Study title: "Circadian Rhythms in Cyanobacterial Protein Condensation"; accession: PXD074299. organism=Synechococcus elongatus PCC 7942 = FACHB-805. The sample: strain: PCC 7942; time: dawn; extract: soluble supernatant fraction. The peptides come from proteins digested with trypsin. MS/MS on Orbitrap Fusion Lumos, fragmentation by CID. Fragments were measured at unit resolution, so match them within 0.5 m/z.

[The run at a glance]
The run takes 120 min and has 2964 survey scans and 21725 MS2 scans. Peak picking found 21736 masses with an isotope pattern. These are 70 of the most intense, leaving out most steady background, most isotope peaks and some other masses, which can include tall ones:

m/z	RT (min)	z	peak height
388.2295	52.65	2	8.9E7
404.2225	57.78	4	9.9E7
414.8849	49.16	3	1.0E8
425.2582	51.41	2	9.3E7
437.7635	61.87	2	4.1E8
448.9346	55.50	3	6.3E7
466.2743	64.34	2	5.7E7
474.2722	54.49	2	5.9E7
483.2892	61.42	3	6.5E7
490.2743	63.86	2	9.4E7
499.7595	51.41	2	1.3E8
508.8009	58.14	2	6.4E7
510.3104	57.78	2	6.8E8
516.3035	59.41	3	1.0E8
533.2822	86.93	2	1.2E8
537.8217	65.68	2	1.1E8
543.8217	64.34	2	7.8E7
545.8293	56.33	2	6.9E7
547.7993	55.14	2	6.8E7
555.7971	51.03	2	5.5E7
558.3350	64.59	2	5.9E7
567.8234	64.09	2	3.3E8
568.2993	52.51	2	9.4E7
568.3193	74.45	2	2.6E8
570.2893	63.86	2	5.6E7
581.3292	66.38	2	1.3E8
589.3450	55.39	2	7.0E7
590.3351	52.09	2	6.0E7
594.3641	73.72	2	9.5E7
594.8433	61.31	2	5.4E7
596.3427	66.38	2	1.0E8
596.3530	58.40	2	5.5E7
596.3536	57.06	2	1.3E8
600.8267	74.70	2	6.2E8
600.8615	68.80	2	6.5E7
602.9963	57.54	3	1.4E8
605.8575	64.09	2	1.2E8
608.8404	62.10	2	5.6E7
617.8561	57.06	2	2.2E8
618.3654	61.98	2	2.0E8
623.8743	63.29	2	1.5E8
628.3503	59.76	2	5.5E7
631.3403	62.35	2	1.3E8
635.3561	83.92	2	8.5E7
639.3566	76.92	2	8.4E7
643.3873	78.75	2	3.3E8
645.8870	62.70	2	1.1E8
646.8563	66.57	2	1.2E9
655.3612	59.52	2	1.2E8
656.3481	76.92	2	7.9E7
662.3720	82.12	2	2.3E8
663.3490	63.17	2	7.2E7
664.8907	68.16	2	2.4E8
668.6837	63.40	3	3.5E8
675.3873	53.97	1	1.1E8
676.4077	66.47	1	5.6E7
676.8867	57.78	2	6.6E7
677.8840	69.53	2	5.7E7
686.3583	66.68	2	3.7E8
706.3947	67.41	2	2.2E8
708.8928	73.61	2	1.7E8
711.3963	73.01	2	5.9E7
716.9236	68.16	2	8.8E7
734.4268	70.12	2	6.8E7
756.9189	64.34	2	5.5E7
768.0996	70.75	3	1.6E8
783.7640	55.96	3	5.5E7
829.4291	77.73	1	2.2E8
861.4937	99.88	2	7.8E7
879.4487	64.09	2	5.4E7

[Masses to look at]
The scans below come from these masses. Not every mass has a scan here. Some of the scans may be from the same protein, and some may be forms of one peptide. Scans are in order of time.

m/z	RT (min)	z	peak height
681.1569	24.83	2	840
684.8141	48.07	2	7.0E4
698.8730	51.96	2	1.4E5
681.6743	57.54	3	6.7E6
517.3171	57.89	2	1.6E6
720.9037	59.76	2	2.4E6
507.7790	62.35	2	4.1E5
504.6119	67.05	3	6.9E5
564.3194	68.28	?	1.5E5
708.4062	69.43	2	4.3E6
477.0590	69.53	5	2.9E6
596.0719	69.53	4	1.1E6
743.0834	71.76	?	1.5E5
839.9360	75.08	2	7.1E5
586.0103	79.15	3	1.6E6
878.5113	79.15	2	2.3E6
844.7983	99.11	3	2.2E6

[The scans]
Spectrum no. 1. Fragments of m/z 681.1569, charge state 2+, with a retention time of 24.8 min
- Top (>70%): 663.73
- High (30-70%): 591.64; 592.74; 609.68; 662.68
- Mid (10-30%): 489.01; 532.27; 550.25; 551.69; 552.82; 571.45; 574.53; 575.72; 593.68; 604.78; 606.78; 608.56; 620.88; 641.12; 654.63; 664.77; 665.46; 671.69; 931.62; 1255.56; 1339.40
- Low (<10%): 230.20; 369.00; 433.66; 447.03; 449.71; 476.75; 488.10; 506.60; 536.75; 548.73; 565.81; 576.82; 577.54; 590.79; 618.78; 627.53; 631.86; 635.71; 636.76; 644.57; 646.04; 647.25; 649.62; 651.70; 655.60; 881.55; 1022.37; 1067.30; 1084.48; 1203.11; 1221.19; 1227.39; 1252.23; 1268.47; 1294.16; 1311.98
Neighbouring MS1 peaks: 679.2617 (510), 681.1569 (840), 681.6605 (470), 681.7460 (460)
Fragment ions: -
Match: not identified

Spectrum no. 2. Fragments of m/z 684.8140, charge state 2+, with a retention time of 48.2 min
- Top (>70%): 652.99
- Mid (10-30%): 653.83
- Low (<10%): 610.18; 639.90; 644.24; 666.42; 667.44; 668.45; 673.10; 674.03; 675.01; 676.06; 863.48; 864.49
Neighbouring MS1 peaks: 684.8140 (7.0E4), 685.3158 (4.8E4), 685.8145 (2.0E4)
Fragment ions: 676.06: precursor-18^2
Match: [TMT6plex]-M[Oxidation]EAGGGAQSC[Carbamidomethyl]R 60%; else none of these 40%
Protein: Putative OxPP cycle protein OpcA (opcA, Q54709), if the peptide is right

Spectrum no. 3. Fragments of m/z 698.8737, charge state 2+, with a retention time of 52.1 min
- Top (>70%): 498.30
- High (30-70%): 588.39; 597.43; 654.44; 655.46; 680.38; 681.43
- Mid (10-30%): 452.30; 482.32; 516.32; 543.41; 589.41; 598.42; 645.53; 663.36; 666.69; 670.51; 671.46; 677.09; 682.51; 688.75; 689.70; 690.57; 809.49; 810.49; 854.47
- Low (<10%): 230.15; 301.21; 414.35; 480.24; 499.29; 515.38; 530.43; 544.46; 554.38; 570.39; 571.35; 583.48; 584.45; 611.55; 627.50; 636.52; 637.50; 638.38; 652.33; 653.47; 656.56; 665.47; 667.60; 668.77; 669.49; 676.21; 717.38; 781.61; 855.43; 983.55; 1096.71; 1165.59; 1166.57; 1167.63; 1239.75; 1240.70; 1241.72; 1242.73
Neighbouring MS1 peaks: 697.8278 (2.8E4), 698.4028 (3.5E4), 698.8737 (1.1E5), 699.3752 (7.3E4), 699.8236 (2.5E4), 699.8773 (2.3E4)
Fragment ions: 588.39: y5 | 717.38: y6 | 854.47: y7 | 983.55: y8 | 1096.71: y9 | 301.21: b1 | 414.35: b2 | 543.41: b3 | 680.38: b4 | 809.49: b5 | 570.39: y5-18 | 571.35: y5-17 | 515.38: a3 | 544.46: b3 isotope | 589.41: y5 isotope | 810.49: b5 isotope | 855.43: y7 isotope
Match: [TMT6plex]-ALEHEPTSQR 99%
Protein: Porphobilinogen deaminase (hemC, Q31PM2)

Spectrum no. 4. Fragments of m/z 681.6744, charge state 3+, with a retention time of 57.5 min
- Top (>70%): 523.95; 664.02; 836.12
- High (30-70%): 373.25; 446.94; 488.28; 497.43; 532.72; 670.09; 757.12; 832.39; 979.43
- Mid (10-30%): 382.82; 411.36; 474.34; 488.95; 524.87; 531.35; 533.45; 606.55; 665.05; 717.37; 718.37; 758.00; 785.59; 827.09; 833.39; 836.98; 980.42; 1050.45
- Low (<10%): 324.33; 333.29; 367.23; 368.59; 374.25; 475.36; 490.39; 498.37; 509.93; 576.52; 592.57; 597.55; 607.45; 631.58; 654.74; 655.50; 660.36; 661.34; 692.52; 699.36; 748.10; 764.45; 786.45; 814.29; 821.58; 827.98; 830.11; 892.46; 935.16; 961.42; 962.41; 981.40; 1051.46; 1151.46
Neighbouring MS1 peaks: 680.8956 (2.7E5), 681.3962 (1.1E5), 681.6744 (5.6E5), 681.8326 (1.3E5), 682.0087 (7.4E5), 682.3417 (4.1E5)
Fragment ions: 373.25: y3 | 474.34: y4 | 531.35: y5 | 660.36: y6 | 717.37: y7 | 832.39: y8 | 979.43: y9 | 490.39: y9^2 | 1050.45: y10 | 1151.46: y11 | 576.52: y11^2 | 367.23: b1 | 333.29: b4^2 | 764.45: b5 | 382.82: b5^2 | 821.58: b6 | 411.36: b6^2 | 892.46: b7 | 446.94: b7^2 | 497.43: b8^2 | 532.72: b9^2 | 606.55: b10^2 | 664.02: b11^2 | 692.52: b12^2 | 757.12: b13^2 | 785.59: b14^2 | 836.12: b15^2 | 935.16: b17^2 | 699.36: y7-18 | 961.42: y9-18 | 523.95: b9-18^2 | 827.09: b15-18^2 | 374.25: y3 isotope | 661.34: y6 isotope | 718.37: y7 isotope | 833.39: y8 isotope | 980.42: y9 isotope | 1051.46: y10 isotope
Match: [TMT6plex]-HPSNVGATAFDGEGTPTR 99%
Protein: Modulator of DNA gyrase (Synpcc7942_1289, Q31NQ0)

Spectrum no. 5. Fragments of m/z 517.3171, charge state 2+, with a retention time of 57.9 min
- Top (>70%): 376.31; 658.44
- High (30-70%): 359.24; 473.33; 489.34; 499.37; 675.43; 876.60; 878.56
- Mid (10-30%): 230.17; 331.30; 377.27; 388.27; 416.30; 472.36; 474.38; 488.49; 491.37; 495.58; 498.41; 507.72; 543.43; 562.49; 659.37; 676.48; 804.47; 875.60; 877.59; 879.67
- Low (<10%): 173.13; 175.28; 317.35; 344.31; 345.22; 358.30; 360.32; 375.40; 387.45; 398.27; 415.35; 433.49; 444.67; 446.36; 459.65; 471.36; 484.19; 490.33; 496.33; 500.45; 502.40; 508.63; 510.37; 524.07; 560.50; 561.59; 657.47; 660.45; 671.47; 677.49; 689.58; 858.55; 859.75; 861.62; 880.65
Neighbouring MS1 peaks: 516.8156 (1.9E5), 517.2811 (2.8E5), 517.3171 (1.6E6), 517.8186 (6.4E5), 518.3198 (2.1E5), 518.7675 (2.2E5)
Fragment ions: 376.31: y1 | 560.50: y3 | 657.47: y4 | 804.47: y5 | 861.62: y6 | 173.13: b2 | 230.17: b3 | 658.44: b7 | 358.30: y1-18 | 543.43: y3-17 | 359.24: b4-18 or y1-17 | 659.37: b7 isotope
Match: ATGFPIAK[TMT6plex] 90%
Protein: Carbamoyl phosphate synthase large chain (carB, Q31QC6)

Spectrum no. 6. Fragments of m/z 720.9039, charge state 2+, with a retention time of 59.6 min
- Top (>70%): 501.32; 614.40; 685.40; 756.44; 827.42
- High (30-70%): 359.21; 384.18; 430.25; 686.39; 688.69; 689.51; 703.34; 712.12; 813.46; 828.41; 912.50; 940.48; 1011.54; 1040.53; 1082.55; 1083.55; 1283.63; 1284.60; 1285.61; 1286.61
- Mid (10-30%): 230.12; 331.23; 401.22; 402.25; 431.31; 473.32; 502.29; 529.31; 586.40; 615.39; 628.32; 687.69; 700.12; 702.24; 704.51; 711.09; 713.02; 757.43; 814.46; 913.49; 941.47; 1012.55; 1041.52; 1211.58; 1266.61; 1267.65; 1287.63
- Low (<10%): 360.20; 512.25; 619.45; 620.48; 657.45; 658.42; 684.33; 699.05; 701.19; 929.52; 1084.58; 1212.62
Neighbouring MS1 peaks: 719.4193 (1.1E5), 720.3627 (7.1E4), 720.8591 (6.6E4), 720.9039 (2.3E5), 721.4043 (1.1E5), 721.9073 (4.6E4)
Fragment ions: 401.22: y3 | 529.31: y4 | 628.32: y5 | 756.44: y7 | 827.42: y8 | 940.48: y9 | 1011.54: y10 | 1082.55: y11 | 359.21: b1 | 430.25: b2 | 501.32: b3 | 614.40: b4 | 813.46: b7 | 912.50: b8 | 1040.53: b9 | 1266.61: b11 | 512.25: y4-17 | 331.23: a1 | 473.32: a3 | 586.40: a4 | 657.45: a5 | 685.40: y6 or b5 | 712.12: precursor-18^2 | 360.20: b1 isotope | 431.31: b2 isotope | 502.29: b3 isotope | 615.39: b4 isotope | 757.43: y7 isotope | 814.46: b7 isotope | 828.41: y8 isotope | 913.49: b8 isotope | 941.47: y9 isotope | 1012.55: y10 isotope | 1041.52: b9 isotope | 1083.55: y11 isotope | 1267.65: b11 isotope
Match: [TMT6plex]-EAAIAAGVQPER 99%
Protein: Dihydropteroate synthase (Synpcc7942_2303, Q31KT6)

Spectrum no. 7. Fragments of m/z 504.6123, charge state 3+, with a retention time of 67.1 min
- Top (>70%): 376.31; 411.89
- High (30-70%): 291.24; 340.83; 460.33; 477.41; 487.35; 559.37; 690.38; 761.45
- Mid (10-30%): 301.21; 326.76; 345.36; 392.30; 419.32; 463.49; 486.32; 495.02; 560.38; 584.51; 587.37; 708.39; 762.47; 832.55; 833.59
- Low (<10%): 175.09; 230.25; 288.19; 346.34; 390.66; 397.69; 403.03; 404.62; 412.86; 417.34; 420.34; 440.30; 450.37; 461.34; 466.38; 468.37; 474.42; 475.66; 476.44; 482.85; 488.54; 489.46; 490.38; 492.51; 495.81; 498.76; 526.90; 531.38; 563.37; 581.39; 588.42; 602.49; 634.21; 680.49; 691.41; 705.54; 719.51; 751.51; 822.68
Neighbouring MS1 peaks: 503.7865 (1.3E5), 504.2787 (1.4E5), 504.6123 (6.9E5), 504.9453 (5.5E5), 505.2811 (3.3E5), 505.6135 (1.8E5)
Fragment ions: 175.09: y1 | 345.36: y3 | 460.33: y4 | 559.37: y5 | 690.38: y6 | 761.45: y7 | 832.55: y8 | 581.39: b3 | 291.24: b3^2 | 680.49: b4 | 340.83: b4^2 | 751.51: b5 | 376.31: b5^2 | 411.89: b6^2 | 477.41: b7^2 | 526.90: b8^2 | 584.51: b9^2 | 563.37: b3-18 | 301.21: a1 | 461.34: y4 isotope | 560.38: y5 isotope | 691.41: y6 isotope | 762.47: y7 isotope | 833.59: y8 isotope
Match: [TMT6plex]-VHDVAAMVDVAR 99%
Protein: Dihydropteroate synthase (Synpcc7942_2303, Q31KT6)

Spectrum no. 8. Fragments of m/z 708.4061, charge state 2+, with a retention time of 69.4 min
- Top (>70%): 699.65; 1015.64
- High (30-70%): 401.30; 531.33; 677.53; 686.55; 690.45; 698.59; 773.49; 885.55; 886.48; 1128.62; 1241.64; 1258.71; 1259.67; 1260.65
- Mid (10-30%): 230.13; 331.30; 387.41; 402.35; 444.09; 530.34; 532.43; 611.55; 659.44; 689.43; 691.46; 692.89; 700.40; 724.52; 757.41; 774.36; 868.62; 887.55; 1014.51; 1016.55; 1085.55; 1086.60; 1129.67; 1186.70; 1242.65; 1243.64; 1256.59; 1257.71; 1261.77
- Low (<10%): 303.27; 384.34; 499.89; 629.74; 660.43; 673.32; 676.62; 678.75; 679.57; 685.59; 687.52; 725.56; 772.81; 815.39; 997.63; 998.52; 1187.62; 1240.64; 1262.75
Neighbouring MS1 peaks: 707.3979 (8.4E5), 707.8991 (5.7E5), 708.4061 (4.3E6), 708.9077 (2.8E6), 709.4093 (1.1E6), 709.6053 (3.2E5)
Fragment ions: 401.30: y3 | 530.34: y4 | 757.41: y6 | 885.55: y7 | 1014.51: y8 | 1085.55: y9 | 331.30: b1 | 531.33: b3 | 659.44: b4 | 773.49: b5 | 886.48: b6 | 1015.64: b7 | 1128.62: b8 | 1241.64: b9 | 303.27: a1 | 384.34: b2-18 or y3-17 | 868.62: b6-18 or y7-17 | 699.65: precursor-18^2 | 532.43: b3 isotope | 660.43: b4 isotope | 774.36: b5 isotope | 887.55: b6 isotope | 1016.55: b7 isotope | 1086.60: y9 isotope | 1129.67: b8 isotope | 1242.65: b9 isotope
Match: [TMT6plex]-TAEQNLELLR 99%
Protein: Dihydropteroate synthase (Synpcc7942_2303, Q31KT6)

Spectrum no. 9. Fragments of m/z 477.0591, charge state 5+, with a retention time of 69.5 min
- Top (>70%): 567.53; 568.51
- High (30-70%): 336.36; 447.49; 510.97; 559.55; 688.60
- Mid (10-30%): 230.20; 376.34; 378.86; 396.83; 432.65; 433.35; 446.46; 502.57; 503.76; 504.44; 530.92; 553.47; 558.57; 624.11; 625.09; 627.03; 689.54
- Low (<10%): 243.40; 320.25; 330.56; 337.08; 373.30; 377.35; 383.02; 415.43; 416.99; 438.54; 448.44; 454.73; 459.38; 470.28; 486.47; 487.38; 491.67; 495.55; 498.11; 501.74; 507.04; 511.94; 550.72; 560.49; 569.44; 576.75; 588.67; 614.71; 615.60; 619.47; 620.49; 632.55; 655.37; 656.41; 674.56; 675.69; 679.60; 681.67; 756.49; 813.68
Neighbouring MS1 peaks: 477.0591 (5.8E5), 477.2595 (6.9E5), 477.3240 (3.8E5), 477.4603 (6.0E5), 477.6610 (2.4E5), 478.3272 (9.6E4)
Fragment ions: 376.34: y1 | 504.44: y2 | 619.47: y3 | 756.49: y4 | 378.86: y4^2 | 447.49: y5^2 | 503.76: y6^2 | 530.92: y11^3 | 655.37: b3 | 396.83: b4^2 | 446.46: b5^2 | 510.97: b6^2 | 567.53: b7^2 | 624.11: b8^2 | 688.60: b9^2 | 656.41: b3 isotope
Match: [TMT6plex]-FYDHVEILELHHDQK[TMT6plex] 99%
Protein: 4-hydroxy-tetrahydrodipicolinate reductase (dapB, Q31LA3)

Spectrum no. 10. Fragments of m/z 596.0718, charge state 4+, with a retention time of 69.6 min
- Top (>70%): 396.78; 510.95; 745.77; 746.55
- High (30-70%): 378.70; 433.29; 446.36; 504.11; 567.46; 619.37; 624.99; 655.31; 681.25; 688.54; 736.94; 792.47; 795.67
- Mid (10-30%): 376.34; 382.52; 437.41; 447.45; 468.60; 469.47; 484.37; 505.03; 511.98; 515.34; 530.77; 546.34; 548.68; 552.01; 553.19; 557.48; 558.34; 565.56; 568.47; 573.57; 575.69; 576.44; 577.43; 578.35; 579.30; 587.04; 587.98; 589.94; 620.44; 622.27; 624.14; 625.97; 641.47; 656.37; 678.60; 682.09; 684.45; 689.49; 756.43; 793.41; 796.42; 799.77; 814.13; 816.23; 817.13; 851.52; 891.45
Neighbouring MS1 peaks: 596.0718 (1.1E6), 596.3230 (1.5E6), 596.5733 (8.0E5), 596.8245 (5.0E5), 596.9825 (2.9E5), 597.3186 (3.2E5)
Same neutral mass as scan 9, in a different charge state and at about the same time. Shared peaks include that scan's b5^2, b6^2, b7^2, b8^2, b9^2, y1, y3 and y4.
Fragment ions: 376.34: y1 | 619.37: y3 | 756.43: y4 | 624.99: y8^2 | 681.25: y9^2 | 745.77: y10^2 | 795.67: y11^2 | 655.31: b3 | 792.47: b4 | 396.78: b4^2 | 891.45: b5 | 446.36: b5^2 | 510.95: b6^2 | 567.46: b7^2 | 624.14: b8^2 | 688.54: b9^2 | 504.11: y2 or y6^2 | 620.44: y3 isotope | 656.37: b3 isotope | 793.41: b4 isotope
Match: [TMT6plex]-FYDHVEILELHHDQK[TMT6plex] 99%
Protein: 4-hydroxy-tetrahydrodipicolinate reductase (dapB, Q31LA3)

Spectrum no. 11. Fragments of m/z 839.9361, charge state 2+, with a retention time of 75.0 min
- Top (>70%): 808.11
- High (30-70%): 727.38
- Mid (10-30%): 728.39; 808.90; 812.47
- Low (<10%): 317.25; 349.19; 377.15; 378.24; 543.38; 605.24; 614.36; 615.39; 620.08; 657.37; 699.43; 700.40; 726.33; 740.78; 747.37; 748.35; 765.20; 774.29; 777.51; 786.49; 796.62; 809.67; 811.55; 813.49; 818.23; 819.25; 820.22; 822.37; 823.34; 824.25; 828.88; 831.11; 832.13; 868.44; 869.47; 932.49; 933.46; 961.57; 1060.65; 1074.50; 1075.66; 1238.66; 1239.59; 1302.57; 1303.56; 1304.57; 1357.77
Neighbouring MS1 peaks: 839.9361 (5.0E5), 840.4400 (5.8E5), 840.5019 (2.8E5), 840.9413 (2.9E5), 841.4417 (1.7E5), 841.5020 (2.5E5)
Fragment ions: 605.24: y5 | 932.49: y8 | 1302.57: y12 | 377.15: b1 | 747.37: b5 | 1074.50: b8 | 1357.77: b11 | 614.36: b4-18 | 831.11: precursor-18^2 | 378.24: b1 isotope | 615.39: b4-18 isotope | 748.35: b5 isotope | 1075.66: b8 isotope | 1303.56: y12 isotope
Match: [TMT6plex]-FPGTDTLLGPEM[Oxidation]R 90%
Protein: Carbamoyl phosphate synthase large chain (carB, Q31QC6)

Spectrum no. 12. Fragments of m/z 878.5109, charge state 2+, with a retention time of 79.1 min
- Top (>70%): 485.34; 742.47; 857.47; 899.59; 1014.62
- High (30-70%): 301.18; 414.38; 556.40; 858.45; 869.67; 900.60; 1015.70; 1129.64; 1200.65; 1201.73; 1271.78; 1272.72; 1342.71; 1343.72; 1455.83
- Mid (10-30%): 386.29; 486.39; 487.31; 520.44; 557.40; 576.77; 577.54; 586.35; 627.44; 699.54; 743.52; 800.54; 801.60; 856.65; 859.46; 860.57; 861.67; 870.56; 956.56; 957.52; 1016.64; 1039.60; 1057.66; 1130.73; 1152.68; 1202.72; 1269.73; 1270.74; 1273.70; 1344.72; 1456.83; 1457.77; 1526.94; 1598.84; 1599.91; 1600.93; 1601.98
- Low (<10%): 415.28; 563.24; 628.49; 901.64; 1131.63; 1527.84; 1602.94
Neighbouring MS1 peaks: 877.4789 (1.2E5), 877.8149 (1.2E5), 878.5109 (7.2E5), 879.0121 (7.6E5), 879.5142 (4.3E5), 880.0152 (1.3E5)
Fragment ions: 487.31: y5 | 586.35: y6 | 699.54: y7 | 800.54: y8 | 899.59: y9 | 1014.62: y10 | 1129.64: y11 | 1200.65: y12 | 1271.78: y13 | 1342.71: y14 | 1455.83: y15 | 301.18: b1 | 414.38: b2 | 485.34: b3 | 556.40: b4 | 627.44: b5 | 742.47: b6 | 857.47: b7 | 956.56: b8 | 1057.66: b9 | 1269.73: b11 | 1039.60: b9-18 | 1152.68: b10-18 | 386.29: a2 | 869.67: precursor-18^2 | 415.28: b2 isotope | 486.39: b3 isotope | 557.40: b4 isotope | 628.49: b5 isotope | 743.52: b6 isotope | 801.60: y8 isotope | 858.45: b7 isotope | 900.60: y9 isotope | 957.52: b8 isotope | 1015.70: y10 isotope | 1130.73: y11 isotope | 1201.73: y12 isotope | 1270.74: b11 isotope | 1272.72: y13 isotope | 1343.72: y14 isotope | 1456.83: y15 isotope
Match: [TMT6plex]-AIAAADDVTLVGAIAR 99%
Protein: 4-hydroxy-tetrahydrodipicolinate reductase (dapB, Q31LA3)

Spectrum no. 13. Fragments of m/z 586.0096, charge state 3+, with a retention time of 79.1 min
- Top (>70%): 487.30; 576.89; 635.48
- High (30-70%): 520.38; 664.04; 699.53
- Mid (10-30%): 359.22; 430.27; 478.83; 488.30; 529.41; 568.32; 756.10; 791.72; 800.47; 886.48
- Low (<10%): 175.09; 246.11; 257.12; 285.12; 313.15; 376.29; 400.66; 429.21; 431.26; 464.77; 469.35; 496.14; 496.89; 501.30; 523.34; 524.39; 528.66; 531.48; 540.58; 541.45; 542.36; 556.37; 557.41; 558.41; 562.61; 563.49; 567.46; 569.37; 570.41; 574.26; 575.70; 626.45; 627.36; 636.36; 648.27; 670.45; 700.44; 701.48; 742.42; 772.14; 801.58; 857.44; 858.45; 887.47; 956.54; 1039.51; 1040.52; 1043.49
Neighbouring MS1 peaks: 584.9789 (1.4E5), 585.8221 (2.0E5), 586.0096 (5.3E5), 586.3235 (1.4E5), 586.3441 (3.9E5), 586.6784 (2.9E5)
The same neutral mass as scan 12, in a different charge state and at about the same time. Recurring here: scan 12's b4, b6, b7, b8, y5 and y8.
Fragment ions: 175.09: y1 | 246.11: y2 | 359.22: y3 | 430.27: y4 | 487.30: y5 | 800.47: y8 | 556.37: b4 | 742.42: b6 | 857.44: b7 | 956.54: b8 | 478.83: b8^2 | 529.41: b9^2 | 635.48: b11^2 | 664.04: b12^2 | 756.10: b14^2 | 791.72: b15^2 | 568.32: y6-18 | 1039.51: b9-18 | 520.38: b9-18^2 | 576.89: b10-18^2 | 699.53: y7 or b13^2 | 431.26: y4 isotope | 488.30: y5 isotope | 801.58: y8 isotope | 858.45: b7 isotope | 1040.52: b9-18 isotope
Match: [TMT6plex]-AIAAADDVTLVGAIAR 99%
Protein: 4-hydroxy-tetrahydrodipicolinate reductase (dapB, Q31LA3)

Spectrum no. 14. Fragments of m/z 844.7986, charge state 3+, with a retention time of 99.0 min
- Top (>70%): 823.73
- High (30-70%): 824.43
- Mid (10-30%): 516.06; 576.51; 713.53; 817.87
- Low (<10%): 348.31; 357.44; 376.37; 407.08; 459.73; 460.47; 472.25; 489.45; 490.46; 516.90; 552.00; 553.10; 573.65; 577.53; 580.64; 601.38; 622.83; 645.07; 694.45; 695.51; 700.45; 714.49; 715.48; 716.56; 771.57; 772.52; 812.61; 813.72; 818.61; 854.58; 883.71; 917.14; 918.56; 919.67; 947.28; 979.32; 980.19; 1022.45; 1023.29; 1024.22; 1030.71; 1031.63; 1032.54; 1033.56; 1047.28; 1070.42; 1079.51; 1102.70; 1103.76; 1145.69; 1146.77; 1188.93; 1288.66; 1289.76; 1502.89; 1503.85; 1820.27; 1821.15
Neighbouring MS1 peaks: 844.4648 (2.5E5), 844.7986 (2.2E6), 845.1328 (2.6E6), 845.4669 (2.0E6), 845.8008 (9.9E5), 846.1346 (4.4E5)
Fragment ions: 376.37: y1 | 489.45: y2 | 576.51: y3 | 713.53: y4 | 357.44: y4^2 | 812.61: y5 | 883.71: y6 | 1030.71: y7 | 516.06: y7^2 | 1145.69: y8 | 917.14: y15^2 | 601.38: b3 | 700.45: b4 | 771.57: b5 | 918.56: b6 | 1031.63: b7 | 1102.70: b8 | 552.00: b8^2 | 580.64: b9^2 | 1288.66: b10 | 694.45: b11^2 | 1502.89: b12 | 979.32: b16^2 | 695.51: y4-18 | 490.46: y2 isotope | 577.53: y3 isotope | 714.49: y4 isotope | 772.52: b5 isotope | 813.72: y5 isotope | 919.67: b6 isotope | 1032.54: b7 isotope | 1103.76: b8 isotope | 1146.77: y8 isotope | 1503.85: b12 isotope
Match: [TMT6plex]-ELEVAM[Oxidation]LAGEVDFAVHSLK[TMT6plex] 99%
Protein: Porphobilinogen deaminase (hemC, Q31PM2)

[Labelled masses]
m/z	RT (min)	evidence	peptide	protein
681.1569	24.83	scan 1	not assigned	-
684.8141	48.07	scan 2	[TMT6plex]-M[Oxidation]EAGGGAQSC[Carbamidomethyl]R (uncertain)	opcA, if the peptide is right
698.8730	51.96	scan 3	[TMT6plex]-ALEHEPTSQR	hemC
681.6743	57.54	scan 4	[TMT6plex]-HPSNVGATAFDGEGTPTR	Modulator of DNA gyrase (Q31NQ0)
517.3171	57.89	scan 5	ATGFPIAK[TMT6plex]	carB
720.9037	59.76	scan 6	[TMT6plex]-EAAIAAGVQPER	Dihydropteroate synthase (Q31KT6)
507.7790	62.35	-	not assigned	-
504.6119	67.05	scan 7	[TMT6plex]-VHDVAAMVDVAR	Dihydropteroate synthase (Q31KT6)
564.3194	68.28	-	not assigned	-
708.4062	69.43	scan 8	[TMT6plex]-TAEQNLELLR	Dihydropteroate synthase (Q31KT6)
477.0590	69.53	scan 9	[TMT6plex]-FYDHVEILELHHDQK[TMT6plex]	dapB
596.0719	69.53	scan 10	[TMT6plex]-FYDHVEILELHHDQK[TMT6plex]	dapB
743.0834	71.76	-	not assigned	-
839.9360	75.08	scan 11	[TMT6plex]-FPGTDTLLGPEM[Oxidation]R	carB
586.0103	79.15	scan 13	[TMT6plex]-AIAAADDVTLVGAIAR	dapB
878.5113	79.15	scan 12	[TMT6plex]-AIAAADDVTLVGAIAR	dapB
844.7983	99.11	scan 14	[TMT6plex]-ELEVAM[Oxidation]LAGEVDFAVHSLK[TMT6plex]	hemC

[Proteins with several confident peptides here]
- Scans 3 and 14: 2 peptides of Porphobilinogen deaminase (hemC, Q31PM2). These scans cover residues 68-86 and 224-233 of its 320 residues.
- Scans 5 and 11: 2 peptides of Carbamoyl phosphate synthase large chain (carB, Q31QC6). These scans cover residues 315-322 and 923-935 of its 1097 residues.
- Scans 6, 7 and 8: 3 peptides of Dihydropteroate synthase (Synpcc7942_2303, Q31KT6). These scans cover residues 171-182, 194-203 and 258-269 of its 278 residues.
- Scans 9, 10, 12 and 13: 2 peptides of 4-hydroxy-tetrahydrodipicolinate reductase (dapB, Q31LA3). These scans cover residues 23-38 and 152-166 of its 273 residues.